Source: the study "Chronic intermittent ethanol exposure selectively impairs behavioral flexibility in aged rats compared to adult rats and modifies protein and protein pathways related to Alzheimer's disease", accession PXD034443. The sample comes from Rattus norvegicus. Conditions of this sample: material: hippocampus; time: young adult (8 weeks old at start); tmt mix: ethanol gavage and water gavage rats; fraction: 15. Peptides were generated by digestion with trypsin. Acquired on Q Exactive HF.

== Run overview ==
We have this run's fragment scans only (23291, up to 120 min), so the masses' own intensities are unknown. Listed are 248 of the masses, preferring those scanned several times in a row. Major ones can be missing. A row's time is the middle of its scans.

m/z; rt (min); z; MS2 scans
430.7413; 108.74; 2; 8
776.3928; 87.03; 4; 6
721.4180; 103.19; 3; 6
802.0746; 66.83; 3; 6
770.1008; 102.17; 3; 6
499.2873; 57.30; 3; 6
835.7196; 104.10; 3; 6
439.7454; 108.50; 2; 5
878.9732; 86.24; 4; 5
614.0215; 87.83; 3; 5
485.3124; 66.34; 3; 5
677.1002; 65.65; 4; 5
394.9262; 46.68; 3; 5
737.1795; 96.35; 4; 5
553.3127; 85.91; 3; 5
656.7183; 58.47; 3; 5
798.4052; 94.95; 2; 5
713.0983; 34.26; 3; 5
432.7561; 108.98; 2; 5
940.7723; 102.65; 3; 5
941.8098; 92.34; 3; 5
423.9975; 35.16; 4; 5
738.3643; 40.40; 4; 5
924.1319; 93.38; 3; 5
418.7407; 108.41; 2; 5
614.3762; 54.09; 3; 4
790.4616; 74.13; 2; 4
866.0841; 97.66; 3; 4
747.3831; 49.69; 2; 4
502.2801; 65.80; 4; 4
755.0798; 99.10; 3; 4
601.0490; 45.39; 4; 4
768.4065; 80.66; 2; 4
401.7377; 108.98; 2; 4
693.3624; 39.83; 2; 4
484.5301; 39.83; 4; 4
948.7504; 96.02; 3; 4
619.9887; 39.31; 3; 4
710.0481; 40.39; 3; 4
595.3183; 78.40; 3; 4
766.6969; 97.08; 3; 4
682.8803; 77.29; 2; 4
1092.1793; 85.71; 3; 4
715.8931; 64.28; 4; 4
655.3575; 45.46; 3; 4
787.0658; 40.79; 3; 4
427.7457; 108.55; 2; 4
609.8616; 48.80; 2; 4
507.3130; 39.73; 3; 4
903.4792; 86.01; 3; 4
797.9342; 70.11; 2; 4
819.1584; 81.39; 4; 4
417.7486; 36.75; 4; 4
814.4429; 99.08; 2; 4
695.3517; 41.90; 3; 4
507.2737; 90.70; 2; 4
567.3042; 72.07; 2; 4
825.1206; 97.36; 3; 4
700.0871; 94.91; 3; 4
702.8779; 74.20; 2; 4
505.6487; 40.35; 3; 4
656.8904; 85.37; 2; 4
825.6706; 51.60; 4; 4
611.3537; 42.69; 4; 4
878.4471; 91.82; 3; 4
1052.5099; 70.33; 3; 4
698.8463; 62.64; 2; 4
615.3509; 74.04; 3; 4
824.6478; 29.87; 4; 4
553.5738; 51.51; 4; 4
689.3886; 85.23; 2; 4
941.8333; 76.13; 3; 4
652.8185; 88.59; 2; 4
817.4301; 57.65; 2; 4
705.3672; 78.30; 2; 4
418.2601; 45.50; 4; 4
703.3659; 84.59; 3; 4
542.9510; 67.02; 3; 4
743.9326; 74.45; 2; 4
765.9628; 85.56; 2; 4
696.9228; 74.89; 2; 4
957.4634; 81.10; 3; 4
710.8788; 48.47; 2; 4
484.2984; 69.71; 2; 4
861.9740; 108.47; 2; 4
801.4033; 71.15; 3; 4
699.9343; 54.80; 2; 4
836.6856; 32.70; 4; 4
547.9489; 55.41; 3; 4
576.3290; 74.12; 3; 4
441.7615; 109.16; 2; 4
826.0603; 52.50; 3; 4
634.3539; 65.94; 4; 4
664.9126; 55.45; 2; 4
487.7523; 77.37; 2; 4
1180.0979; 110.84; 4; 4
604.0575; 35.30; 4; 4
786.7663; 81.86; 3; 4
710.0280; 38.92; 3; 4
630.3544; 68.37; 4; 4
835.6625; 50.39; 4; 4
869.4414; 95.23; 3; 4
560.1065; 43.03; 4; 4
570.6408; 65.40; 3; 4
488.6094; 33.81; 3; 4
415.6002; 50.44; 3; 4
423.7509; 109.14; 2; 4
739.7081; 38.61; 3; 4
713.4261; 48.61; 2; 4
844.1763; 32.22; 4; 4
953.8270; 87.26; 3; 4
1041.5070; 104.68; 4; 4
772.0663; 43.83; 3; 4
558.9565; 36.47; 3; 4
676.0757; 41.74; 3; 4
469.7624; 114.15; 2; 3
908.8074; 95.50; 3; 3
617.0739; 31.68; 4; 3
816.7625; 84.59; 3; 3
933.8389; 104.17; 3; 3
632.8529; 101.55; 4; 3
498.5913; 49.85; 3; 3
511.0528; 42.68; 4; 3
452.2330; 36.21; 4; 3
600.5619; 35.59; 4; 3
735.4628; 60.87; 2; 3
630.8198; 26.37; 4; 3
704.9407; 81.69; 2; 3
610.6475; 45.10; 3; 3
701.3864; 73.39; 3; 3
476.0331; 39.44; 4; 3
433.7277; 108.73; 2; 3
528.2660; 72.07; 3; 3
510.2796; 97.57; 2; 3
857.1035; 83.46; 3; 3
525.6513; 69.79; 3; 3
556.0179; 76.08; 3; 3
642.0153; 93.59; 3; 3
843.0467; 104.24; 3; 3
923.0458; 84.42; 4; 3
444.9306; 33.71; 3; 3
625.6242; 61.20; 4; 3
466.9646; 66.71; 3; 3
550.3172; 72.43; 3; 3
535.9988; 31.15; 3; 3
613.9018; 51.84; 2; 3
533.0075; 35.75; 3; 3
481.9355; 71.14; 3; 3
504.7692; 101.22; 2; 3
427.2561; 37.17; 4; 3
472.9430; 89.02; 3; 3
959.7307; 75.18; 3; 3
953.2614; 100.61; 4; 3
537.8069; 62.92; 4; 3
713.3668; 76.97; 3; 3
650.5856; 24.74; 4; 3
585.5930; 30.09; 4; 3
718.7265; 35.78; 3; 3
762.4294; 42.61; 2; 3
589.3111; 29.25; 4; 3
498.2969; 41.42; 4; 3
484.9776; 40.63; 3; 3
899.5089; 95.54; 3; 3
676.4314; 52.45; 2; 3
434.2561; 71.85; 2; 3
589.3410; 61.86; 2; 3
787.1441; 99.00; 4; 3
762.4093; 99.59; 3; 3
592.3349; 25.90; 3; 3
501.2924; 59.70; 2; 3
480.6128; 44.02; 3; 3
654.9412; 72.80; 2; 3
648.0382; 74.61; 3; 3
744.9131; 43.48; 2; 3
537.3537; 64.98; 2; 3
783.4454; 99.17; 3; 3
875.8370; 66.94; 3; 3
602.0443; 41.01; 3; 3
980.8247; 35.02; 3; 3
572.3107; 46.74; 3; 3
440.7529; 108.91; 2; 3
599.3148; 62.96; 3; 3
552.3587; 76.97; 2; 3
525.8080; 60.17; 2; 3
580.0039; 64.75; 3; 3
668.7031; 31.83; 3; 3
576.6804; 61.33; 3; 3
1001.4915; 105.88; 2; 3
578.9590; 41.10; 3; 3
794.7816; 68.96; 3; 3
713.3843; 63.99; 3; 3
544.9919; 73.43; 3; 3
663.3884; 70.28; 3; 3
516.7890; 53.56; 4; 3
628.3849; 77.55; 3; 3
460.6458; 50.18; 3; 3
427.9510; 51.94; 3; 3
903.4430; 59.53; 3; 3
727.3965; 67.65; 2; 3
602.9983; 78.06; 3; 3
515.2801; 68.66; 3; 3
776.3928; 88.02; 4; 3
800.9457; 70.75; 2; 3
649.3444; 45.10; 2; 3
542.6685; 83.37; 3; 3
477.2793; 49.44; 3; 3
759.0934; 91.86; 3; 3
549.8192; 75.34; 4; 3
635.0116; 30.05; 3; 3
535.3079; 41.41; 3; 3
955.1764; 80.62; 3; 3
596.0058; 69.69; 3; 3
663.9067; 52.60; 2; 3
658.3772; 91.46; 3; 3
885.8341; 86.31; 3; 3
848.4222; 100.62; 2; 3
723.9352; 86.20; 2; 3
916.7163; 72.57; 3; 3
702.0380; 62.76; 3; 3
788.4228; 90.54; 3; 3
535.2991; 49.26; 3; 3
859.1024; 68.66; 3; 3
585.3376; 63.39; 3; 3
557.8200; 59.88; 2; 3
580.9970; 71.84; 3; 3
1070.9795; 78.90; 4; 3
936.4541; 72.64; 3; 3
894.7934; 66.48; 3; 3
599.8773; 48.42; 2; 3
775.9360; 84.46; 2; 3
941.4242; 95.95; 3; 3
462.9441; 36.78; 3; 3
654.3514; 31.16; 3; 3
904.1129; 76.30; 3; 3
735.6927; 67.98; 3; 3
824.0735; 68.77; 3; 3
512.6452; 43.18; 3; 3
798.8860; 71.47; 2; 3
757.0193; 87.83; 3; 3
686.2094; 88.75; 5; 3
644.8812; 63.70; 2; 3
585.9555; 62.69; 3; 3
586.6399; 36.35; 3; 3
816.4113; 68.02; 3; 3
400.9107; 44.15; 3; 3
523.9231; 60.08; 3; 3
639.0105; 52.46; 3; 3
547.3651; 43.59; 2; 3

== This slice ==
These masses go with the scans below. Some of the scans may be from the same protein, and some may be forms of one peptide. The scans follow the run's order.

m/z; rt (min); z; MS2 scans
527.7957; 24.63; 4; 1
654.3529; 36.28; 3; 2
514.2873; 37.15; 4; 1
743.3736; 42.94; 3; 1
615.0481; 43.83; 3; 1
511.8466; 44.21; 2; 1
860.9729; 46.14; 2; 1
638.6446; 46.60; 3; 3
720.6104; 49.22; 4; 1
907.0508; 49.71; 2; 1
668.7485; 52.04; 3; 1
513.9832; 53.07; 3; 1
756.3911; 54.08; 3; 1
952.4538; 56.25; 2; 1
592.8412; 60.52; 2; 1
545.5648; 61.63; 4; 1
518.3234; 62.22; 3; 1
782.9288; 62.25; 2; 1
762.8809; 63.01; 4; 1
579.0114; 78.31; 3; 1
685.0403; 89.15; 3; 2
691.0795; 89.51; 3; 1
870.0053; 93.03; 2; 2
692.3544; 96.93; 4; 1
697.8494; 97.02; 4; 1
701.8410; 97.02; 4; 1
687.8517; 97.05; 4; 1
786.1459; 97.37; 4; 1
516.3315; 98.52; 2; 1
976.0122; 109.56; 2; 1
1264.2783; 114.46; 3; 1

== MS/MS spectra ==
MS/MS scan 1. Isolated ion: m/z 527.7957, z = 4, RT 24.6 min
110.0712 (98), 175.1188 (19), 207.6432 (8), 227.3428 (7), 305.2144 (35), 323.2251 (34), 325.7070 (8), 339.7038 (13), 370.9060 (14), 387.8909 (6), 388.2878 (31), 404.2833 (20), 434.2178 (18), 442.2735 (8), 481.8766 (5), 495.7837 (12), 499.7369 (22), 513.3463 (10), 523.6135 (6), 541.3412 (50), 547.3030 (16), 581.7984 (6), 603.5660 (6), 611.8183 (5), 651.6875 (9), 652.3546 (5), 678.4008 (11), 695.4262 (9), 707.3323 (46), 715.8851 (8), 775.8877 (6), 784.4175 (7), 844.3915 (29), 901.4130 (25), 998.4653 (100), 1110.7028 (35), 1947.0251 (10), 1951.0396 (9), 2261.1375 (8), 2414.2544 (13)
Call: (tmtpro)-VHHK(tmtpro)PGHC(cam)IAMGR
Match probability: 99%
From: Cytosolic acyl coenzyme A thioester hydrolase (Acot7, Q64559)
What each peak is: [(110.0712, "immonium H"), (175.1188, "y1"), (305.2144, "whole tag"), (339.7038, "b3++"), (370.9060, "b4+++"), (404.2833, "b1"), (434.2178, "y4"), (499.7369, "y9++"), (513.3463, "a2"), (541.3412, "b2"), (547.3030, "y5"), (678.4008, "b3"), (707.3323, "y6"), (715.8851, "y10++"), (784.4175, "y11++"), (844.3915, "y7"), (901.4130, "y8"), (998.4653, "y9"), (1110.7028, "b4")]

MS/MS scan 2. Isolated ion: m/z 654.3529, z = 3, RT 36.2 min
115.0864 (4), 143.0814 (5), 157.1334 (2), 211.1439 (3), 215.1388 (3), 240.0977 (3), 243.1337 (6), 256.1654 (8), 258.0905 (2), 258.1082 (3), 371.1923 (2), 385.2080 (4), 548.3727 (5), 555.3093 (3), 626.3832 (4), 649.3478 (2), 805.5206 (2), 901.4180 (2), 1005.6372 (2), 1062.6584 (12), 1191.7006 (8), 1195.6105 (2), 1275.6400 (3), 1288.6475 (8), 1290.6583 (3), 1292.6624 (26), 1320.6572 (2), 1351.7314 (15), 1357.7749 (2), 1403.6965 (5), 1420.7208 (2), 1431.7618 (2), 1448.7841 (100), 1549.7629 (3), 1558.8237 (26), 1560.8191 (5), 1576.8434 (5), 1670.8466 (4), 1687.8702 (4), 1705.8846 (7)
Call: AALEQPC(cam)EGSLTRPK(tmtpro)
Match probability: 99%
From: Complexin-2 (Cplx2, P84087)
What each peak is: [(115.0864, "a2"), (143.0814, "b2"), (215.1388, "int. LT"), (240.0977, "int. EQ-H2O"), (243.1337, "int. LE"), (256.1654, "b3"), (258.0905, "int. PC(cam)"), (258.1082, "int. EQ"), (371.1923, "int. LEQ"), (385.2080, "b4"), (548.3727, "y2"), (805.5206, "y4"), (1005.6372, "y6"), (1062.6584, "y7"), (1191.7006, "y8"), (1351.7314, "y9"), (1431.7618, "y10-NH3"), (1448.7841, "y10"), (1558.8237, "y11-H2O"), (1576.8434, "y11"), (1687.8702, "y12-H2O"), (1705.8846, "y12")]

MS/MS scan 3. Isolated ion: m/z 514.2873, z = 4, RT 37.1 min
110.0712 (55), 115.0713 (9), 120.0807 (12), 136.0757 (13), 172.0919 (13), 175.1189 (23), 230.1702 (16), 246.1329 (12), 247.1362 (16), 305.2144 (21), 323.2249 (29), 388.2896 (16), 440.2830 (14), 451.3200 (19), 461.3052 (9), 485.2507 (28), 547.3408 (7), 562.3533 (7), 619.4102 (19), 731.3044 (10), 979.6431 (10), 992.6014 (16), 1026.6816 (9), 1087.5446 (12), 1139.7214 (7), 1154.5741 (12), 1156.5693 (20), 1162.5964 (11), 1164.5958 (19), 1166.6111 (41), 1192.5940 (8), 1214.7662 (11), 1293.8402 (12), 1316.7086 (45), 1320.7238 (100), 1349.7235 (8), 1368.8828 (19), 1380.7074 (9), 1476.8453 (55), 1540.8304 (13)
Call: no confident match

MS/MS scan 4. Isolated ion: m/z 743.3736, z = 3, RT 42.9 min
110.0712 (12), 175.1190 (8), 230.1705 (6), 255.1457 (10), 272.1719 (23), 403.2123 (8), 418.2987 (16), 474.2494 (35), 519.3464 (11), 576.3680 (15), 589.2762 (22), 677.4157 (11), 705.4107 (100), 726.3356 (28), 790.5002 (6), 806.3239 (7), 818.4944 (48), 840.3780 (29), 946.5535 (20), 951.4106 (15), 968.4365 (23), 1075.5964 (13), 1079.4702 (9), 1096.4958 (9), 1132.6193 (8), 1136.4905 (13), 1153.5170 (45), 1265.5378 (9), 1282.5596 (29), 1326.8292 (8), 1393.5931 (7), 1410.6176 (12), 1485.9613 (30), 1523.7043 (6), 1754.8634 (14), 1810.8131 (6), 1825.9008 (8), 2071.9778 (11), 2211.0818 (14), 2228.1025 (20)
Call: (tmtpro)-LTGELQEGQQNHDAMPR
Match probability: 99%
From: Golgi integral membrane protein 4 (Golim4, Q5BJK8)
What each peak is: [(110.0712, "immonium H"), (175.1190, "y1"), (255.1457, "y2-NH3"), (272.1719, "y2"), (403.2123, "y3"), (418.2987, "b1"), (474.2494, "y4"), (519.3464, "b2"), (576.3680, "b3"), (589.2762, "y5"), (677.4157, "a4"), (705.4107, "b4"), (726.3356, "y6"), (790.5002, "a5"), (818.4944, "b5"), (840.3780, "y7"), (946.5535, "b6"), (951.4106, "y8-NH3"), (968.4365, "y8"), (1075.5964, "b7"), (1079.4702, "y9-NH3"), (1096.4958, "y9"), (1132.6193, "b8"), (1136.4905, "y10-NH3"), (1153.5170, "y10"), (1265.5378, "y11-NH3"), (1282.5596, "y11"), (1393.5931, "y12-NH3"), (1410.6176, "y12"), (1523.7043, "y13"), (1754.8634, "b13"), (1810.8131, "y16"), (1825.9008, "b14"), (2228.1025, "precursor")]

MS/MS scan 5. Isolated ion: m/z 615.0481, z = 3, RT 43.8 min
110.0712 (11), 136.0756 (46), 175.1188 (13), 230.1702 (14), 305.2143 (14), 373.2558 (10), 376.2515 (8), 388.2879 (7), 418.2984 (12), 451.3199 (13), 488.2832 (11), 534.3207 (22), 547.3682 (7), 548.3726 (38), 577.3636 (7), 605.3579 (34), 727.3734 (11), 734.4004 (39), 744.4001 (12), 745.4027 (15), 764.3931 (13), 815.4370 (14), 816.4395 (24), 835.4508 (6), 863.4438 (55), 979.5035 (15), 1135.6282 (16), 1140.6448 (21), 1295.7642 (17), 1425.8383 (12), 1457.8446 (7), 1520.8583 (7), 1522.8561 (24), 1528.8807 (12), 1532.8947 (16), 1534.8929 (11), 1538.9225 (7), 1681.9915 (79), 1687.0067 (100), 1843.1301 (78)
Call: (tmtpro)-LC(cam)GEVK(tmtpro)PK(tmtpro)
Match probability: 90%
From: Kinesin-like protein KIF21A (Kif21a, D3ZCG2)
What each peak is: [(305.2143, "whole tag"), (418.2984, "b1"), (451.3199, "y1"), (548.3726, "y2"), (764.3931, "b4"), (1295.7642, "b6"), (1425.8383, "y7"), (1843.1301, "precursor")]

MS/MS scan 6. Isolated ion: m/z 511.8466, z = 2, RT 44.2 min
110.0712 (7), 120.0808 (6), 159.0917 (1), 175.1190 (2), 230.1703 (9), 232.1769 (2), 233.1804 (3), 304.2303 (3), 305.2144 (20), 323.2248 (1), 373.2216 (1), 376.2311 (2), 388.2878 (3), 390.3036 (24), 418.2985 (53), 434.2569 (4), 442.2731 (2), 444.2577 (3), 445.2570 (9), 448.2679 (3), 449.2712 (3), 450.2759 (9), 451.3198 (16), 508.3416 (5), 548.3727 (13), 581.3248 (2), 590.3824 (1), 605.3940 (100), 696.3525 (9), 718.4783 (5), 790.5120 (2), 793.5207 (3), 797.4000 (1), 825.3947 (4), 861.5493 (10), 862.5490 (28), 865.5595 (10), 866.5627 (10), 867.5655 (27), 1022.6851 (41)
Call: none found

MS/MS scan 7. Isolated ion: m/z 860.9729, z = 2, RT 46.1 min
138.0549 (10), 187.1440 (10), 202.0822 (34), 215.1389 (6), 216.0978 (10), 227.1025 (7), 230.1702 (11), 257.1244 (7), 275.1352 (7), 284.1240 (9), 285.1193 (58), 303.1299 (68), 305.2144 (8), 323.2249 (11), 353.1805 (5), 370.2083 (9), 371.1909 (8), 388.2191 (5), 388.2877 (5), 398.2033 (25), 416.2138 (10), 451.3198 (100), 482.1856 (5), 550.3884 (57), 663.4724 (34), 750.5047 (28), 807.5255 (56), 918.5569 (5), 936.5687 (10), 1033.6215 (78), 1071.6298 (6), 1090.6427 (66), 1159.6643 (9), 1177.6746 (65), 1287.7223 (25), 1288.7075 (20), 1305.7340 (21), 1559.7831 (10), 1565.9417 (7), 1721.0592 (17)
Call: SNTIQSGPEGSLVK(tmtpro)
Match probability: 99%
From: Volume-regulated anion channel subunit LRRC8C (Lrrc8c, Q498T9)
What each peak is: [(187.1440, "int. TI-CO"), (202.0822, "b2"), (215.1389, "int. TI"), (216.0978, "int. NT"), (227.1025, "int. PE"), (275.1352, "a3"), (284.1240, "int. GPE"), (285.1193, "b3-H2O"), (303.1299, "b3"), (305.2144, "whole tag"), (388.2191, "a4"), (398.2033, "b4-H2O"), (416.2138, "b4"), (451.3198, "y1"), (550.3884, "y2"), (663.4724, "y3"), (750.5047, "y4"), (807.5255, "y5"), (918.5569, "y6-H2O"), (936.5687, "y6"), (1033.6215, "y7"), (1090.6427, "y8"), (1159.6643, "y9-H2O"), (1177.6746, "y9"), (1287.7223, "y10-H2O"), (1288.7075, "y10-NH3"), (1305.7340, "y10")]

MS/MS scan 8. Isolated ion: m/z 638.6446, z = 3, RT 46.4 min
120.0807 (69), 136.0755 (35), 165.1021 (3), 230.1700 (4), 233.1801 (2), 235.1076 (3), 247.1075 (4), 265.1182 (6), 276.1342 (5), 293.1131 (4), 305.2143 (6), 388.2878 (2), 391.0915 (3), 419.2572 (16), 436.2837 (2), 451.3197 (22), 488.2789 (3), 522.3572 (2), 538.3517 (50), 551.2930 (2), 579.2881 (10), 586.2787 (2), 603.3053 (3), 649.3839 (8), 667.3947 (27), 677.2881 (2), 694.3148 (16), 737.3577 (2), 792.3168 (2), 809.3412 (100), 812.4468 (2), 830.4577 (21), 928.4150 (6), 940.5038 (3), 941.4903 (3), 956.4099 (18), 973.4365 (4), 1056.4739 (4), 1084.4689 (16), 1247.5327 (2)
Call: (tmtpro)-NC(cam)N(deam)DFQYESK(tmtpro)
Match probability: 99%
From: 14-3-3 protein eta (Ywhah, P68511)
What each peak is: [(120.0807, "immonium F"), (136.0755, "immonium Y"), (265.1182, "int. YE-CO"), (276.1342, "int. FQ"), (293.1131, "int. YE"), (305.2143, "whole tag"), (391.0915, "int. C(cam)N(deam)D"), (419.2572, "b1"), (451.3197, "y1"), (538.3517, "y2"), (551.2930, "a2"), (579.2881, "b2"), (649.3839, "y3-H2O"), (667.3947, "y3"), (677.2881, "b3-NH3"), (694.3148, "b3"), (792.3168, "b4-NH3"), (809.3412, "b4"), (812.4468, "y4-H2O"), (830.4577, "y4"), (928.4150, "a5"), (940.5038, "y5-H2O"), (941.4903, "y5-NH3"), (956.4099, "b5"), (1056.4739, "a6"), (1084.4689, "b6"), (1247.5327, "b7")]

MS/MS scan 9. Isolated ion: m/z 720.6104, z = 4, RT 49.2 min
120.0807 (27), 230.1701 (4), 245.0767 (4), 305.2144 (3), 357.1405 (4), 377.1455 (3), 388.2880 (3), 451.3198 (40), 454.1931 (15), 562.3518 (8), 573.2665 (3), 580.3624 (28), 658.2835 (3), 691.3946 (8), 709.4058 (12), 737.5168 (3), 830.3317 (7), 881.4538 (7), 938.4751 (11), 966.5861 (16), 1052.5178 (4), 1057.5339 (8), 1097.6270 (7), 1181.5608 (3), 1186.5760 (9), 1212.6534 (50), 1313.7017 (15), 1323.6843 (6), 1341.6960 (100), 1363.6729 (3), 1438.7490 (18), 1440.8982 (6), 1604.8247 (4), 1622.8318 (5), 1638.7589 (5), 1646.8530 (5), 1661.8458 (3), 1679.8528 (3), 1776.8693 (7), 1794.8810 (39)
Call: (tmtpro)-K(tmtpro)NDMDEPPSGDFGGDEEK(tmtpro)
Match probability: 99%
From: Chromodomain-helicase-DNA-binding protein 4 (Chd4, E9PU01)
What each peak is: [(120.0807, "immonium F"), (245.0767, "int. DE"), (305.2144, "whole tag"), (357.1405, "int. PSGD"), (377.1455, "int. GDFG"), (451.3198, "y1"), (454.1931, "int. PPSGD"), (562.3518, "y2-H2O"), (580.3624, "y2"), (691.3946, "y3-H2O"), (709.4058, "y3"), (737.5168, "b1"), (881.4538, "y5"), (938.4751, "y6"), (966.5861, "b3"), (1097.6270, "b4"), (1212.6534, "b5"), (1313.7017, "a6"), (1323.6843, "b6-H2O"), (1341.6960, "b6"), (1438.7490, "b7"), (1604.8247, "b9-H2O"), (1622.8318, "b9"), (1661.8458, "b10-H2O"), (1679.8528, "b10"), (1776.8693, "b11-H2O"), (1794.8810, "b11")]

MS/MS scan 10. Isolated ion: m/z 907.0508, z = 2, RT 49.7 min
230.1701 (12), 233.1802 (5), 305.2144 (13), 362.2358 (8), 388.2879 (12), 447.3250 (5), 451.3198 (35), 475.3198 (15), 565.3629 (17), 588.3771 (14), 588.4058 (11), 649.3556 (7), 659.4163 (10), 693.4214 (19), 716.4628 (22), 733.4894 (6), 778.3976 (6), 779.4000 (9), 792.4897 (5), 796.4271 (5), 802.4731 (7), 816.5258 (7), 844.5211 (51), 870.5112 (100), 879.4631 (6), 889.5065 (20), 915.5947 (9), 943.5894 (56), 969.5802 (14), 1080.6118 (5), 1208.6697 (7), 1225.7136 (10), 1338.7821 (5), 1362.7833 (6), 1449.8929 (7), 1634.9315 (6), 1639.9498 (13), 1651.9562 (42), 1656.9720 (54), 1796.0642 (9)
Call: (tmtpro)-GLLQQVPNAHK(tmtpro)
Match probability: 99%
From: Kinesin-like protein KIF21A (Kif21a, D3ZCG2)
What each peak is: [(305.2144, "whole tag"), (362.2358, "b1"), (447.3250, "a2"), (451.3198, "y1"), (475.3198, "b2"), (588.3771, "y2"), (588.4058, "b3"), (659.4163, "y3"), (716.4628, "b4"), (816.5258, "a5"), (844.5211, "b5"), (870.5112, "y5"), (915.5947, "a6"), (943.5894, "b6"), (969.5802, "y6"), (1080.6118, "y7-NH3"), (1208.6697, "y8-NH3"), (1225.7136, "b9"), (1338.7821, "y9"), (1362.7833, "b10")]

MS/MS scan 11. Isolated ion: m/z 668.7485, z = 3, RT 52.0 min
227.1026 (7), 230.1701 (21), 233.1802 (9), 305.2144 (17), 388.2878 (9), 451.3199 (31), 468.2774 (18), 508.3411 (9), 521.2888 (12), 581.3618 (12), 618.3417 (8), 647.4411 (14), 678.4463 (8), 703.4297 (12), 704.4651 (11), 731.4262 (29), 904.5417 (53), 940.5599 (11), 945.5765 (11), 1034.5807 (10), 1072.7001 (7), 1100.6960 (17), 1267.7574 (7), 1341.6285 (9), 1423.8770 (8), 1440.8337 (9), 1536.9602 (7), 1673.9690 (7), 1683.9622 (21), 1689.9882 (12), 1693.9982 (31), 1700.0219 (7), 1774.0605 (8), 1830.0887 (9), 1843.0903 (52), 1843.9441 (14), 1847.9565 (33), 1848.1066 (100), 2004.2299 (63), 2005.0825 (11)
Call: (tmtpro)-YISK(tmtpro)PENLK(tmtpro)
Match probability: 99%
From: Calcium binding protein 39 (Cab39, A0A0G2JZH0)
What each peak is: [(305.2144, "whole tag"), (451.3199, "y1"), (468.2774, "b1"), (581.3618, "b2"), (678.4463, "y3"), (703.4297, "y7-H2O++"), (904.5417, "y5"), (1072.7001, "a4"), (1100.6960, "b4"), (1423.8770, "y7"), (1440.8337, "b7"), (1536.9602, "y8"), (2004.2299, "precursor")]

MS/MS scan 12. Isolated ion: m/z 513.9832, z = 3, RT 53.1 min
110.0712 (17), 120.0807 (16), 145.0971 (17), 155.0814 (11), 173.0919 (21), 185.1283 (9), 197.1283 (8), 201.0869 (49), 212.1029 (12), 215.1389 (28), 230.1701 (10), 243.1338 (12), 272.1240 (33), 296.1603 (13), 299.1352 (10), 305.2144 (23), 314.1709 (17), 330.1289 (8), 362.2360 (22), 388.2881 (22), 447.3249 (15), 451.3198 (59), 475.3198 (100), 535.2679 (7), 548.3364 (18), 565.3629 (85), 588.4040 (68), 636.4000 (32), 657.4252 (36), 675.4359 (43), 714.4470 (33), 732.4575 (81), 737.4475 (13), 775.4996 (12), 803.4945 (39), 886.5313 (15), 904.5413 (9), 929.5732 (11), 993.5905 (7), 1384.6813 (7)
Call: (tmtpro)-GILSGATANK(tmtpro)
Match probability: 99%
From: PNKD metallo-beta-lactamase domain containing (Pnkd, D3ZXB0)
What each peak is: [(145.0971, "int. AT-CO"), (155.0814, "int. AT-H2O"), (173.0919, "int. AT"), (305.2144, "whole tag"), (362.2360, "b1"), (447.3249, "a2"), (451.3198, "y1"), (475.3198, "b2"), (548.3364, "y2-NH3"), (565.3629, "y2"), (588.4040, "b3"), (636.4000, "y3"), (657.4252, "b4-H2O"), (675.4359, "b4"), (714.4470, "b5-H2O"), (732.4575, "b5"), (737.4475, "y4"), (775.4996, "a6"), (803.4945, "b6"), (886.5313, "b7-H2O"), (904.5413, "b7")]

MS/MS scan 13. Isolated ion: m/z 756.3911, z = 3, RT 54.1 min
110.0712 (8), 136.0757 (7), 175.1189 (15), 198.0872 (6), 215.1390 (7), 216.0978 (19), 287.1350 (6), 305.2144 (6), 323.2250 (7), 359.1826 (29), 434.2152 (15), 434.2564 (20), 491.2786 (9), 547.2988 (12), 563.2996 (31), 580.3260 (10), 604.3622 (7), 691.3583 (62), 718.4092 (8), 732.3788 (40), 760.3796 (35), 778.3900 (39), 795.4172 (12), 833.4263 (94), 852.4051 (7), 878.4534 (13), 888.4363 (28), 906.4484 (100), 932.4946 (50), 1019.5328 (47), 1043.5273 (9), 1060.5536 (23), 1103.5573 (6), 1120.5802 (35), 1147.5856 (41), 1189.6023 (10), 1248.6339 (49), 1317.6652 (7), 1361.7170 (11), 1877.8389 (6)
Call: (tmtpro)-EEQSQITSQVTGQIGW(ox)R
Match probability: 75%
Also possible: other (prob. 25%)
From: AP-2 complex subunit mu (Ap2m1, P84092), if the peptide is right
What each peak is: [(175.1189, "y1"), (198.0872, "int. QS-H2O"), (215.1390, "int. IT"), (216.0978, "int. QS"), (287.1350, "int. TGQ"), (305.2144, "whole tag"), (359.1826, "y2-H2O"), (434.2152, "y3"), (434.2564, "b1"), (547.2988, "y4"), (563.2996, "b2"), (691.3583, "b3"), (732.3788, "y6"), (760.3796, "b4-H2O"), (778.3900, "b4"), (833.4263, "y7"), (878.4534, "a5"), (888.4363, "b5-H2O"), (906.4484, "b5"), (932.4946, "y8"), (1019.5328, "b6"), (1043.5273, "y9-NH3"), (1060.5536, "y9"), (1103.5573, "b7-NH3"), (1120.5802, "b7"), (1147.5856, "y10"), (1189.6023, "b8-H2O"), (1248.6339, "y11"), (1317.6652, "b9-H2O"), (1361.7170, "y12")]

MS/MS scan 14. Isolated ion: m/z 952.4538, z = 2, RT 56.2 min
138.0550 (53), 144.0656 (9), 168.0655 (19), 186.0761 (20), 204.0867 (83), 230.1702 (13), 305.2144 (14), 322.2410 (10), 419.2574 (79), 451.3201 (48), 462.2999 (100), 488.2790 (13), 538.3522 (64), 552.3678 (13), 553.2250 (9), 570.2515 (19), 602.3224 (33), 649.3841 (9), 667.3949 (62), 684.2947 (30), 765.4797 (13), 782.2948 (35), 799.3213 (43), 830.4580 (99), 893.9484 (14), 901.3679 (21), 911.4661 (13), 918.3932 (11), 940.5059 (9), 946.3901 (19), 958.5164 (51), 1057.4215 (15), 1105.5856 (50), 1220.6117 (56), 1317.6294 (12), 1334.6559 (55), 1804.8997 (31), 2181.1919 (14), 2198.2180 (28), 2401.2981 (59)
Compared with scan 8, this peptide measures about 10.02 Da lighter. The peaks in common include scan 8's b1, y1, y2, y3 and y4. Shifted by that mass: scan 8's b3 to 684.2947, b4 to 799.3213, b5 to 946.3901.
Call: (tmtpro)-NC(triox)NDFQYESK(tmtpro)
Match probability: 90%
From: 14-3-3 protein eta (Ywhah, P68511)
What each peak is: [(305.2144, "whole tag"), (419.2574, "b1"), (451.3201, "y1"), (538.3522, "y2"), (553.2250, "b2-NH3"), (570.2515, "b2"), (649.3841, "y3-H2O"), (667.3949, "y3"), (684.2947, "b3"), (782.2948, "b4-NH3"), (799.3213, "b4"), (830.4580, "y4"), (918.3932, "a5"), (940.5059, "y5-H2O"), (946.3901, "b5"), (958.5164, "y5"), (1057.4215, "b6-NH3"), (1105.5856, "y6"), (1220.6117, "y7"), (1317.6294, "y8-NH3"), (1334.6559, "y8")]

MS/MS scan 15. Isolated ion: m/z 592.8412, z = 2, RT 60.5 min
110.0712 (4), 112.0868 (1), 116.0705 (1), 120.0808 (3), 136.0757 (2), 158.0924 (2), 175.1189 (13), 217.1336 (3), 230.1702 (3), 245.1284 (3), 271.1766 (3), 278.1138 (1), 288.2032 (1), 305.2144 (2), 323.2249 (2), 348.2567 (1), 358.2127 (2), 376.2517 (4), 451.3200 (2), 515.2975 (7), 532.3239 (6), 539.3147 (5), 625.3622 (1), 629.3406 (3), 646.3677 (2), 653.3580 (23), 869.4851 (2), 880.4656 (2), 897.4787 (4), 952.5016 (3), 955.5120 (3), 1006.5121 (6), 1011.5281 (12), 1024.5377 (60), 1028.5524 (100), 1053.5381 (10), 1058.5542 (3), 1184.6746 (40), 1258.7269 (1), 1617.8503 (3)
Call: (tmtpro)-AYNPFLR
Match probability: 99%
From: PNKD metallo-beta-lactamase domain containing (Pnkd, D3ZXB0)
What each peak is: [(112.0868, "immonium R-NH3"), (120.0808, "immonium F"), (136.0757, "immonium Y"), (158.0924, "y1-NH3"), (175.1189, "y1"), (271.1766, "y2-NH3"), (288.2032, "y2"), (305.2144, "whole tag"), (348.2567, "a1"), (358.2127, "int. PFL"), (376.2517, "b1"), (515.2975, "y4-NH3"), (532.3239, "y4"), (539.3147, "b2"), (625.3622, "a3"), (629.3406, "y5-NH3"), (646.3677, "y5"), (653.3580, "b3"), (869.4851, "a5"), (897.4787, "b5"), (1184.6746, "precursor")]

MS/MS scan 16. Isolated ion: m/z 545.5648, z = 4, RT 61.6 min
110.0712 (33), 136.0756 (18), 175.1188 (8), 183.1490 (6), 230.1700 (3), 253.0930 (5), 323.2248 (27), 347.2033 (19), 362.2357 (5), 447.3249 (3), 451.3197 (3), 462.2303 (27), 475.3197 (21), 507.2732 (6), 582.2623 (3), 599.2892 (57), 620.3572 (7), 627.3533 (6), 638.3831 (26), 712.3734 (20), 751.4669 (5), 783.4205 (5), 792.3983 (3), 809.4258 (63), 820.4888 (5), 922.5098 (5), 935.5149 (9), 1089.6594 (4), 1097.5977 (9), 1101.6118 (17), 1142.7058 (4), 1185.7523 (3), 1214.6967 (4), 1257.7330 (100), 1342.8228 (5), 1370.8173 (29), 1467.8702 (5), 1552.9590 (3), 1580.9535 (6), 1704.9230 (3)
Call: unidentified

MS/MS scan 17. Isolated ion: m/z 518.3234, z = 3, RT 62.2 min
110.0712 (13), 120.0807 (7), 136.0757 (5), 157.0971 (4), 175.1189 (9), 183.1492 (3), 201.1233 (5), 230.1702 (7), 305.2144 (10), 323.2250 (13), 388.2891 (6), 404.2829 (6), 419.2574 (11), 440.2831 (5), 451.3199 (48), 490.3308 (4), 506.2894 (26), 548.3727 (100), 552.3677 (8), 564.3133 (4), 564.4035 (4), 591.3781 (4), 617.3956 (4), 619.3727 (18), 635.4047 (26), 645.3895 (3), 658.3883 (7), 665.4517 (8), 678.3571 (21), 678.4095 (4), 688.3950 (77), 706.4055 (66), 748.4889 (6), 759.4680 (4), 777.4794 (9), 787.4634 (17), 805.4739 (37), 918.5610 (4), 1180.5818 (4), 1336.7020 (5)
Call: (tmtpro)-NSLSVLSPK(tmtpro)
Match probability: 99%
From: Volume-regulated anion channel subunit LRRC8C (Lrrc8c, Q498T9)
What each peak is: [(201.1233, "int. SL"), (305.2144, "whole tag"), (419.2574, "b1"), (451.3199, "y1"), (506.2894, "b2"), (548.3727, "y2"), (591.3781, "a3"), (617.3956, "y3-H2O"), (619.3727, "b3"), (635.4047, "y3"), (678.4095, "a4"), (688.3950, "b4-H2O"), (706.4055, "b4"), (748.4889, "y4"), (777.4794, "a5"), (787.4634, "b5-H2O"), (805.4739, "b5"), (918.5610, "b6")]

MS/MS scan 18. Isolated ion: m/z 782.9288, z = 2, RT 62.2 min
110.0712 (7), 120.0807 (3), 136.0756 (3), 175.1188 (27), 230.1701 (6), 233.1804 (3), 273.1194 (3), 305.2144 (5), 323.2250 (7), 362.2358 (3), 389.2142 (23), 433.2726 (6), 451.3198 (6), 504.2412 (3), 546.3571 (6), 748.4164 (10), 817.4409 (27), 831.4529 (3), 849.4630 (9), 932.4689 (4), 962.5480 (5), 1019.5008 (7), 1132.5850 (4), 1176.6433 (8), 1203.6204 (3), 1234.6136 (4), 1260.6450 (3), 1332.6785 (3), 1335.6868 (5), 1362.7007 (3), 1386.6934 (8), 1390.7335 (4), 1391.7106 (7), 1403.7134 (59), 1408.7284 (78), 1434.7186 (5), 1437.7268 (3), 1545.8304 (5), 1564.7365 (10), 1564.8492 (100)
Call: (tmtpro)-GAISDTIVDVDR
Match probability: 99%
From: Dehydrogenase/reductase SDR family member 7B (Dhrs7b, Q5RJY4)
What each peak is: [(175.1188, "y1"), (273.1194, "y2-NH3"), (305.2144, "whole tag"), (362.2358, "b1"), (389.2142, "y3"), (433.2726, "b2"), (504.2412, "y4"), (546.3571, "b3"), (748.4164, "b5"), (817.4409, "y7"), (831.4529, "b6-H2O"), (849.4630, "b6"), (932.4689, "y8"), (962.5480, "b7"), (1019.5008, "y9"), (1132.5850, "y10"), (1176.6433, "b9"), (1203.6204, "y11"), (1390.7335, "b11"), (1564.8492, "precursor")]

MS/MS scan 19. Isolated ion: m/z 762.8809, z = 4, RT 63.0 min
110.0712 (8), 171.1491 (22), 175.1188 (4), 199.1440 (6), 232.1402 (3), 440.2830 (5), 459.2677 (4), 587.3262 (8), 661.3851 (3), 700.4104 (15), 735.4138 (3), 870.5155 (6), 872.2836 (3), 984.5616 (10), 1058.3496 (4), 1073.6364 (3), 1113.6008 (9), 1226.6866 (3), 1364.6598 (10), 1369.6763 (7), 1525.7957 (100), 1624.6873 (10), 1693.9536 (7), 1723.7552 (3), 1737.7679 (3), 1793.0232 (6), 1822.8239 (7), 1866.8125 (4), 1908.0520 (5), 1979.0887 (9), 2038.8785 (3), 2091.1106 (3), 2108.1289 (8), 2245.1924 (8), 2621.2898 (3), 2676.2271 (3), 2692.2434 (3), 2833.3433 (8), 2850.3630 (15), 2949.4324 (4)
Call: (tmtpro)-VVNDDC(cam)THEADVYIENGIIQQVGR
Match probability: 90%
From: Dihydropyrimidinase-related protein 5 (Dpysl5, Q9JHU0)
What each peak is: [(110.0712, "immonium H"), (175.1188, "y1"), (232.1402, "y2"), (459.2677, "y4"), (587.3262, "y5"), (700.4104, "y6"), (870.5155, "y8"), (984.5616, "y9"), (1113.6008, "y10"), (1226.6866, "y11"), (1822.8239, "b13")]

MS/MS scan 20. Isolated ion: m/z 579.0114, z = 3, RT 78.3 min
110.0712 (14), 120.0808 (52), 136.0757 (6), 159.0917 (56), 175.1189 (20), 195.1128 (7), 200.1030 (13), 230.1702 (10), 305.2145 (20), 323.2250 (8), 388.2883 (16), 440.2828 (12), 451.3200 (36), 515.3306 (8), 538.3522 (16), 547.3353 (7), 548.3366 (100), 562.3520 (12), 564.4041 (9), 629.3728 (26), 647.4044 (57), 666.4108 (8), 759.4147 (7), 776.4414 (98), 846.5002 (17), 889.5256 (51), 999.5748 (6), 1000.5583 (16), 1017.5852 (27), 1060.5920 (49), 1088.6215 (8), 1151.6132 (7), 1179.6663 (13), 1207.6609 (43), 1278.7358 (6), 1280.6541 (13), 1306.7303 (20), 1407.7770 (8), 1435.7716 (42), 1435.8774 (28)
Call: K(tmtpro)DVAQIFNNILR
Match probability: 85%
Also possible: (tmtpro)-KDVAQIFNNILR (prob. 10%)
The peaks do not settle the modification site.
From: Calcium binding protein 39 (Cab39, A0A0G2JZH0)
What each peak is under the best match: [(120.0808, "immonium F"), (175.1189, "y1"), (200.1030, "int. AQ"), (305.2145, "whole tag"), (515.3306, "y4"), (548.3366, "b2"), (629.3728, "y5"), (647.4044, "b3"), (759.4147, "y6-NH3"), (776.4414, "y6"), (846.5002, "b5"), (889.5256, "y7"), (1000.5583, "y8-NH3"), (1017.5852, "y8"), (1088.6215, "y9")]

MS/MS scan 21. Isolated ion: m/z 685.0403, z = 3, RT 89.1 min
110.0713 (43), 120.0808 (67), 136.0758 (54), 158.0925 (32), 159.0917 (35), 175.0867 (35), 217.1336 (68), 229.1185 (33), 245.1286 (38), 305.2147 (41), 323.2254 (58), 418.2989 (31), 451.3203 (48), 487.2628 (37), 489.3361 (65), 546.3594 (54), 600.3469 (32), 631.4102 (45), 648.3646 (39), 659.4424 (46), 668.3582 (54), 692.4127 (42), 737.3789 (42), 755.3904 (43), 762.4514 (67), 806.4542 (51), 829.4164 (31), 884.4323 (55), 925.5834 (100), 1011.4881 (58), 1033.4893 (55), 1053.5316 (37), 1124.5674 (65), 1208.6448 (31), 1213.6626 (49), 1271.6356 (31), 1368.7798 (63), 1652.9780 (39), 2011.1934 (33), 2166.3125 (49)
Call: (tmtpro)-LVGGMVSYLNDLPSQR
Match probability: 90%
From: Peroxisomal acyl-coenzyme A oxidase 1 (Acox1, P07872)
What each peak is: [(136.0758, "immonium Y"), (158.0925, "y1-NH3"), (305.2147, "whole tag"), (418.2989, "b1"), (487.2628, "y4"), (600.3469, "y5"), (631.4102, "b4"), (762.4514, "b5"), (829.4164, "y7")]

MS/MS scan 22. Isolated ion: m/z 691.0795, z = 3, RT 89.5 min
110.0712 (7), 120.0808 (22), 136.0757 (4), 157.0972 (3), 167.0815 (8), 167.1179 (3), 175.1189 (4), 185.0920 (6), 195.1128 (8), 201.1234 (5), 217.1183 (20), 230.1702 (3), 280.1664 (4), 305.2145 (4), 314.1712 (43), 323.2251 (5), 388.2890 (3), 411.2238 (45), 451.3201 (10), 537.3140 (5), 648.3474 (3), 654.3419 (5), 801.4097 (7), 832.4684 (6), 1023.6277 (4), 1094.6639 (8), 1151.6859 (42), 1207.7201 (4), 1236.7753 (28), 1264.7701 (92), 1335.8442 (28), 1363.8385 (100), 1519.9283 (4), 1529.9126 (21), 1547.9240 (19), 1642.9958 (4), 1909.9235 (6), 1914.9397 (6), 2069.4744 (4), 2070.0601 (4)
Call: (tmtpro)-RPTPGPLAGLVPSLPPPT
Match probability: 99%
From: Sosondowah ankyrin repeat domain family member A (ENSRNOG00000065856, A0A8I6A207)
What each peak is: [(157.0972, "int. PS-CO"), (167.0815, "int. PS-H2O"), (167.1179, "int. PP-CO"), (185.0920, "int. PS"), (195.1128, "int. PP"), (201.1234, "int. SL"), (217.1183, "y2"), (305.2145, "whole tag"), (314.1712, "y3"), (411.2238, "y4"), (1023.6277, "b7"), (1094.6639, "b8"), (1151.6859, "b9"), (1236.7753, "a10"), (1264.7701, "b10"), (1335.8442, "a11"), (1363.8385, "b11"), (1519.9283, "a13"), (1529.9126, "b13-H2O"), (1547.9240, "b13"), (1642.9958, "b14-H2O")]

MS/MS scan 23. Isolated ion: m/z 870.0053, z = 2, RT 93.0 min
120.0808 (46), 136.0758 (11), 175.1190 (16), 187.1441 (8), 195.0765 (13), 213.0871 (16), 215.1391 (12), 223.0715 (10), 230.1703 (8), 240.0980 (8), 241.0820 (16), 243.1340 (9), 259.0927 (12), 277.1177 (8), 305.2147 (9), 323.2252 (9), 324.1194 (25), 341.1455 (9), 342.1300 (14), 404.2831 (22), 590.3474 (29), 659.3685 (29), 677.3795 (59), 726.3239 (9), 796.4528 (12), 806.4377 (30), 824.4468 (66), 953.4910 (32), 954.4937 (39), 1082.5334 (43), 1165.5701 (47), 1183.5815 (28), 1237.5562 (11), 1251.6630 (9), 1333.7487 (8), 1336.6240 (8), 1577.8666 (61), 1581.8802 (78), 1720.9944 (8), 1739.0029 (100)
Call: (tmtpro)-TGTFIALSNILER
Match probability: 60%
Also possible: other (prob. 40%)
From: Receptor-type tyrosine-protein phosphatase epsilon (Ptpre, B2GV87), if the peptide is right
What each peak is: [(120.0808, "immonium F"), (175.1190, "y1"), (305.2147, "whole tag"), (1333.7487, "y12"), (1739.0029, "precursor")]

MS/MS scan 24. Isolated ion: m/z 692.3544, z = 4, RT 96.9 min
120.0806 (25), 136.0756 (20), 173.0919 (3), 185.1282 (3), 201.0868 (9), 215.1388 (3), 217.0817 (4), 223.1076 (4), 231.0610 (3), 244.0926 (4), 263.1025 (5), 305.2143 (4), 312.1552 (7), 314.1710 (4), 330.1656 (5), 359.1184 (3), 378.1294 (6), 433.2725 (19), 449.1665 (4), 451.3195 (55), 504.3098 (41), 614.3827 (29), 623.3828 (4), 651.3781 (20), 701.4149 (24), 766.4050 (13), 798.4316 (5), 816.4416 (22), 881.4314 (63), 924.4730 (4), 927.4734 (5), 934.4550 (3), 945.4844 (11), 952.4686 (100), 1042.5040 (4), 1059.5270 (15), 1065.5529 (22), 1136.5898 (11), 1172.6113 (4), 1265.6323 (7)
Call: (tmtpro)-QAFDDAIAELDTLNEDSYK(tmtpro)
Match probability: 99%
From: 14-3-3 protein eta (Ywhah, P68511)
What each peak is: [(120.0806, "immonium F"), (136.0756, "immonium Y"), (173.0919, "int. AE-CO"), (185.1282, "int. AI"), (201.0868, "int. AE"), (215.1388, "int. TL"), (217.0817, "int. DT"), (231.0610, "int. DD"), (244.0926, "int. NE"), (263.1025, "int. FD"), (305.2143, "whole tag"), (312.1552, "int. LDT-H2O"), (314.1710, "int. IAE"), (330.1656, "int. LDT"), (359.1184, "int. NED"), (378.1294, "int. FDD"), (433.2725, "b1"), (449.1665, "int. AFDD"), (451.3195, "y1"), (504.3098, "b2"), (614.3827, "y2"), (623.3828, "a3"), (651.3781, "b3"), (701.4149, "y3"), (766.4050, "b4"), (798.4316, "y4-H2O"), (816.4416, "y4"), (881.4314, "b5"), (924.4730, "a6"), (927.4734, "y5-H2O"), (934.4550, "b6-H2O"), (945.4844, "y5"), (952.4686, "b6"), (1042.5040, "y6-NH3"), (1059.5270, "y6"), (1065.5529, "b7"), (1136.5898, "b8"), (1172.6113, "y7"), (1265.6323, "b9")]

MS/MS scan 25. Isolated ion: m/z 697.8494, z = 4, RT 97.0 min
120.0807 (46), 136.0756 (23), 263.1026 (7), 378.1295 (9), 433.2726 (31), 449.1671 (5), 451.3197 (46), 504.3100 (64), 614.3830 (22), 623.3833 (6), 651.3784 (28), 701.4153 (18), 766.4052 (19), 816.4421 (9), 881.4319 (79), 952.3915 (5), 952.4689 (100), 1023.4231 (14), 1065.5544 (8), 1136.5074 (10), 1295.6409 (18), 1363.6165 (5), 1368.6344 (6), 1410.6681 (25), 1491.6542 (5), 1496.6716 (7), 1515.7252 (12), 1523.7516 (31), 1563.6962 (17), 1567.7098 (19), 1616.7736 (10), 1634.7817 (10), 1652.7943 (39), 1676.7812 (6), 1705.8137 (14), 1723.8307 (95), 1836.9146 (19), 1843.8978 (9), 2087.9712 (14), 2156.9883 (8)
Against scan 24, this peptide measures about 21.98 Da heavier. Shared peaks include scan 24's b4, b5, b6, b7, y1, y2, y3 and y4.
Call: (tmtpro)-QAFDDAIAELDTLNEDSYK(tmtpro), carrying a sodium ion in place of a proton (+21.982 Da) at an undetermined site
Match probability: 90%
From: 14-3-3 protein eta (Ywhah, P68511)
What each peak is: [(120.0807, "immonium F"), (136.0756, "immonium Y"), (263.1026, "int. FD"), (378.1295, "int. FDD"), (433.2726, "b1"), (449.1671, "int. AFDD"), (451.3197, "y1"), (504.3100, "b2"), (614.3830, "y2"), (623.3833, "a3"), (651.3784, "b3"), (701.4153, "y3"), (766.4052, "b4"), (816.4421, "y4"), (881.4319, "b5"), (952.4689, "b6"), (1065.5544, "b7"), (1410.6681, "y9"), (1515.7252, "b11"), (1523.7516, "y10"), (1616.7736, "b12"), (1634.7817, "y11-H2O"), (1652.7943, "y11"), (1705.8137, "y12-H2O"), (1723.8307, "y12"), (1836.9146, "y13"), (1843.8978, "b14"), (2087.9712, "b16"), (2156.9883, "b17-H2O")]

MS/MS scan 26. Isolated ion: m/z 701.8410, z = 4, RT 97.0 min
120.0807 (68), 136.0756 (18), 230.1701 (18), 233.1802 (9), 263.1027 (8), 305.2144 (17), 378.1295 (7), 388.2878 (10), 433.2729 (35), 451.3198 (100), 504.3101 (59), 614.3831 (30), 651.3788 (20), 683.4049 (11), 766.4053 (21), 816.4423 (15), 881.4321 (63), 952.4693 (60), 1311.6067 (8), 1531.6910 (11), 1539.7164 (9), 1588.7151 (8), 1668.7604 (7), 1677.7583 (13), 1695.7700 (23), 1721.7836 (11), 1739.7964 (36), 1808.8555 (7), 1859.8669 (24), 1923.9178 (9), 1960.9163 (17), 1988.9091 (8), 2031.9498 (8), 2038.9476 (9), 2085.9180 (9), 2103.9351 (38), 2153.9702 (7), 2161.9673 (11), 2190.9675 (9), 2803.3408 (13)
Against scan 24, this peptide measures about 37.95 Da heavier. The peaks in common include scan 24's b2, b3, b4, b5, b6, y1, y2 and y4.
Call: (tmtpro)-QAFDDAIAELDTLNEDSYK(tmtpro) with a calcium ion in place of two protons (+37.947 Da); the site is not settled
Match probability: 90%
From: 14-3-3 protein eta (Ywhah, P68511)
What each peak is: [(120.0807, "immonium F"), (136.0756, "immonium Y"), (263.1027, "int. FD"), (305.2144, "whole tag"), (378.1295, "int. FDD"), (433.2729, "b1"), (451.3198, "y1"), (504.3101, "b2"), (614.3831, "y2"), (651.3788, "b3"), (683.4049, "y3-H2O"), (766.4053, "b4"), (816.4423, "y4"), (881.4321, "b5"), (952.4693, "b6"), (1531.6910, "b11"), (1539.7164, "y10"), (1668.7604, "y11"), (1721.7836, "y12-H2O"), (1739.7964, "y12"), (1859.8669, "b14"), (1923.9178, "y14"), (1960.9163, "a15"), (1988.9091, "b15"), (2038.9476, "y15"), (2085.9180, "b16-H2O"), (2103.9351, "b16"), (2153.9702, "y16"), (2190.9675, "b17")]

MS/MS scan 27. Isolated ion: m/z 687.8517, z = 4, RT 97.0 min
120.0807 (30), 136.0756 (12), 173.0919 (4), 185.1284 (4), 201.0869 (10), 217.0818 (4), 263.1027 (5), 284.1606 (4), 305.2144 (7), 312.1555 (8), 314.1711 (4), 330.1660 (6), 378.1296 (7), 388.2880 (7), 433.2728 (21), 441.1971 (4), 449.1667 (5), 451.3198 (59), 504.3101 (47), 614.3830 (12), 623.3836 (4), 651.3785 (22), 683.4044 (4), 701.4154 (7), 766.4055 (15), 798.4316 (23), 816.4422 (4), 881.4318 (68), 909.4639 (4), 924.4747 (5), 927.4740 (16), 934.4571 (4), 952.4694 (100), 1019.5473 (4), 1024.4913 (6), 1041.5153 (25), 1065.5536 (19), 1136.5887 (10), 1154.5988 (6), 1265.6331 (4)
Call: (tmtpro)-QAFDDAIAELDTLNED(-h2o)SYK(tmtpro)
Match probability: 35%
Also possible: (tmtpro)-QAFDDAIAELDTLNE(-h2o)DSYK(tmtpro) (prob. 35%); (tmtpro)-QAFDDAIAELDTLNEDS(-h2o)YK(tmtpro) (prob. 20%)
The peaks do not settle the modification site.
From: 14-3-3 protein eta (Ywhah, P68511)
What each peak is under the best match: [(120.0807, "immonium F"), (136.0756, "immonium Y"), (173.0919, "int. AE-CO"), (185.1284, "int. AI"), (201.0869, "int. AE"), (217.0818, "int. DT"), (263.1027, "int. FD"), (305.2144, "whole tag"), (312.1555, "int. LDT-H2O"), (314.1711, "int. IAE"), (330.1660, "int. LDT"), (378.1296, "int. FDD"), (433.2728, "b1"), (449.1667, "int. AFDD"), (451.3198, "y1"), (504.3101, "b2"), (614.3830, "y2"), (623.3836, "a3"), (651.3785, "b3"), (683.4044, "y3-H2O"), (701.4154, "y3"), (766.4055, "b4"), (798.4316, "y4"), (881.4318, "b5"), (909.4639, "y5-H2O"), (924.4747, "a6"), (927.4740, "y5"), (934.4571, "b6-H2O"), (952.4694, "b6"), (1024.4913, "y6-NH3"), (1041.5153, "y6"), (1065.5536, "b7"), (1136.5887, "b8"), (1154.5988, "y7"), (1265.6331, "b9")]

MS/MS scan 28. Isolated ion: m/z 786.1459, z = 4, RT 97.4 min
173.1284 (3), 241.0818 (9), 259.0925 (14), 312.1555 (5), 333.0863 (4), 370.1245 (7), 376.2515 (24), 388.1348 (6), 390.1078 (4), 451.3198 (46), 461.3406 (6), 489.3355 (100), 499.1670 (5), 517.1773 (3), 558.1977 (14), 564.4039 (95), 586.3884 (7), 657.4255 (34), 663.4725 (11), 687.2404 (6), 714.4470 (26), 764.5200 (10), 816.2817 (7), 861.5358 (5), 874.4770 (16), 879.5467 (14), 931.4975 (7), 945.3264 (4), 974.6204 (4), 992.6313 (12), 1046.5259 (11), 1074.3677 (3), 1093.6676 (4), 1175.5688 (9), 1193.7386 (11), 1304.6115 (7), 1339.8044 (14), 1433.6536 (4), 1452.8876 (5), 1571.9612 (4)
Call: (tmtpro)-AIPAGC(cam)GDEEEEEEESILDTVLK(tmtpro)
Match probability: 99%
From: Complexin-2 (Cplx2, P84087)
What each peak is: [(241.0818, "int. EE-H2O"), (259.0925, "int. EE"), (333.0863, "int. C(cam)GD"), (370.1245, "int. EEE-H2O"), (376.2515, "b1"), (388.1348, "int. EEE"), (390.1078, "int. GC(cam)GD"), (451.3198, "y1"), (461.3406, "a2"), (489.3355, "b2"), (517.1773, "int. EEEE"), (558.1977, "int. PAGC(cam)GD"), (564.4039, "y2"), (586.3884, "b3"), (657.4255, "b4"), (663.4725, "y3"), (714.4470, "b5"), (764.5200, "y4"), (861.5358, "y5-H2O"), (874.4770, "b6"), (879.5467, "y5"), (931.4975, "b7"), (974.6204, "y6-H2O"), (992.6313, "y6"), (1046.5259, "b8"), (1175.5688, "b9"), (1304.6115, "b10"), (1433.6536, "b11")]

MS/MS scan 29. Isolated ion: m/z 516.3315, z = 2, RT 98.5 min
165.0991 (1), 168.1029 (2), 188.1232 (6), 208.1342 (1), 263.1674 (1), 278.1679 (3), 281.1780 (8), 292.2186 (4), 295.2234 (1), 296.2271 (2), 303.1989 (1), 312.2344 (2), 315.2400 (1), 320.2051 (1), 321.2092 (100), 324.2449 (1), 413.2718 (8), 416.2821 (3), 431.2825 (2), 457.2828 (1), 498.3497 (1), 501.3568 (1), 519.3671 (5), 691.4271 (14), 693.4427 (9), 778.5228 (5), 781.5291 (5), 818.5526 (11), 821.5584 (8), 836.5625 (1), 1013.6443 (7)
Call: not identified

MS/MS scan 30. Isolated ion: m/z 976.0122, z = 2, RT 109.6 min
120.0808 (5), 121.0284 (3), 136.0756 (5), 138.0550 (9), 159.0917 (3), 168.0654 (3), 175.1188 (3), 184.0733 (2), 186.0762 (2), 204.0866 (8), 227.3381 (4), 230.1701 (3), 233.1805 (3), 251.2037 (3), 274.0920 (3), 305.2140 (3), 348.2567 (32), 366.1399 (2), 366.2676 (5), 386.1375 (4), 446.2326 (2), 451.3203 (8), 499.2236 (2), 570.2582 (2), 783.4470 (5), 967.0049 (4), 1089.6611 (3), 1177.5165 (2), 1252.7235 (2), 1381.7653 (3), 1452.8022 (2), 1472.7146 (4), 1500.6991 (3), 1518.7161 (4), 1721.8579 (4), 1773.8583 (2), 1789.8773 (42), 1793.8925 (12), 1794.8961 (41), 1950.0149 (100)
Call: no peptide assigned

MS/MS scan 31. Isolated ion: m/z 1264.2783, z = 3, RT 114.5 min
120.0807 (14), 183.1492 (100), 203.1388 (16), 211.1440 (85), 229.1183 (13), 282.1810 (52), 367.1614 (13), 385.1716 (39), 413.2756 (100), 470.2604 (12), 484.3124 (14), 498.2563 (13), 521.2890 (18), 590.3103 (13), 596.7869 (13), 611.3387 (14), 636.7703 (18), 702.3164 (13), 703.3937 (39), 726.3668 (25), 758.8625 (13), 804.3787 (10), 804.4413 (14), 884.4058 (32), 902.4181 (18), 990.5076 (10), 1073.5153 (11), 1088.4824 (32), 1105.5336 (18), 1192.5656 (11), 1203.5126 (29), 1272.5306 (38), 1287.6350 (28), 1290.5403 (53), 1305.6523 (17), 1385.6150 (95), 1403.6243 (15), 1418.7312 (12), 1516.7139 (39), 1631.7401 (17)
Call: not identified

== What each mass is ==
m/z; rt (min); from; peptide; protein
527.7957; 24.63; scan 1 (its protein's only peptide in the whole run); (tmtpro)-VHHK(tmtpro)PGHC(cam)IAMGR; Acot7 (rests on one peptide)
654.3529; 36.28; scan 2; AALEQPC(cam)EGSLTRPK(tmtpro); Cplx2
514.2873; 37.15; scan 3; no label; -
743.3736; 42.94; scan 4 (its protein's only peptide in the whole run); (tmtpro)-LTGELQEGQQNHDAMPR; Golim4 (rests on one peptide)
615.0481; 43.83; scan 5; (tmtpro)-LC(cam)GEVK(tmtpro)PK(tmtpro); Kif21a
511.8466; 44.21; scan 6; no label; -
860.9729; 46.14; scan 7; SNTIQSGPEGSLVK(tmtpro); Lrrc8c
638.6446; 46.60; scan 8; (tmtpro)-NC(cam)N(deam)DFQYESK(tmtpro); Ywhah
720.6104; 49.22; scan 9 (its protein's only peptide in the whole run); (tmtpro)-K(tmtpro)NDMDEPPSGDFGGDEEK(tmtpro); Chd4 (rests on one peptide)
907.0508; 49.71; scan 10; (tmtpro)-GLLQQVPNAHK(tmtpro); Kif21a
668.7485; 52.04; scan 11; (tmtpro)-YISK(tmtpro)PENLK(tmtpro); Cab39
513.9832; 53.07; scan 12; (tmtpro)-GILSGATANK(tmtpro); Pnkd
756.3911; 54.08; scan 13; (tmtpro)-EEQSQITSQVTGQIGW(ox)R (uncertain); Ap2m1, if the peptide is right
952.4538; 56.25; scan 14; (tmtpro)-NC(triox)NDFQYESK(tmtpro); Ywhah
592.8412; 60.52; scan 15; (tmtpro)-AYNPFLR; Pnkd
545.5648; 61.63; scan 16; no label; -
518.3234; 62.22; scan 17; (tmtpro)-NSLSVLSPK(tmtpro); Lrrc8c
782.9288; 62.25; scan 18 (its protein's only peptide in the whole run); (tmtpro)-GAISDTIVDVDR; Dhrs7b (rests on one peptide)
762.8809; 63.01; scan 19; (tmtpro)-VVNDDC(cam)THEADVYIENGIIQQVGR; Dpysl5
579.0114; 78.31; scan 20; K(tmtpro)DVAQIFNNILR (site uncertain); Cab39
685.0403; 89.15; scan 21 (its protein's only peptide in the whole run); (tmtpro)-LVGGMVSYLNDLPSQR; Acox1 (rests on one peptide)
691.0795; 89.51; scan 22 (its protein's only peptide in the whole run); (tmtpro)-RPTPGPLAGLVPSLPPPT; Sosondowah ankyrin repeat domain family member A (A0A8I6A207) (rests on one peptide)
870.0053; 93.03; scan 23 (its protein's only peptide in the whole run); (tmtpro)-TGTFIALSNILER (uncertain); Ptpre, if the peptide is right (rests on one peptide)
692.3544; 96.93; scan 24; (tmtpro)-QAFDDAIAELDTLNEDSYK(tmtpro); Ywhah
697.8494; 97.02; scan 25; (tmtpro)-QAFDDAIAELDTLNEDSYK(tmtpro) with a sodium ion in place of a proton (+21.982 Da); the site is not settled; Ywhah
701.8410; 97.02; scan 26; (tmtpro)-QAFDDAIAELDTLNEDSYK(tmtpro) plus a calcium ion in place of two protons (+37.947 Da), site not determined; Ywhah
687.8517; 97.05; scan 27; (tmtpro)-QAFDDAIAELDTLNED(-h2o)SYK(tmtpro) (site uncertain); Ywhah
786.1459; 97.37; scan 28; (tmtpro)-AIPAGC(cam)GDEEEEEEESILDTVLK(tmtpro); Cplx2
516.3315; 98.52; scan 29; no label; -
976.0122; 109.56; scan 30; no label; -
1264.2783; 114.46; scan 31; no label; -

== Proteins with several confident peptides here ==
- Scans 2 and 28: 2 peptides of Complexin-2 (Cplx2, P84087). These scans cover residues 84-98 and 100-122 of its 134 residues.
- Scans 5 and 10: 2 peptides of Kinesin-like protein KIF21A (Kif21a, D3ZCG2). These scans cover residues 1145-1152 and 1572-1582 of its 1672 residues.
- Scans 7 and 17: 2 peptides of Volume-regulated anion channel subunit LRRC8C (Lrrc8c, Q498T9). These scans cover residues 196-209 and 739-747 of its 803 residues.
- Scans 8, 14, 24, 25, 26 and 27: 2 peptides of 14-3-3 protein eta (Ywhah, P68511). These scans cover residues 111-120 and 199-217 of its 246 residues.
- Scans 11 and 20: 2 peptides of Calcium binding protein 39 (Cab39, A0A0G2JZH0). These scans cover residues 197-208 and 350-358 of its 442 residues.
- Scans 12 and 15: 2 peptides of PNKD metallo-beta-lactamase domain containing (Pnkd, D3ZXB0). These scans cover residues 23-32 and 377-383 of its 424 residues.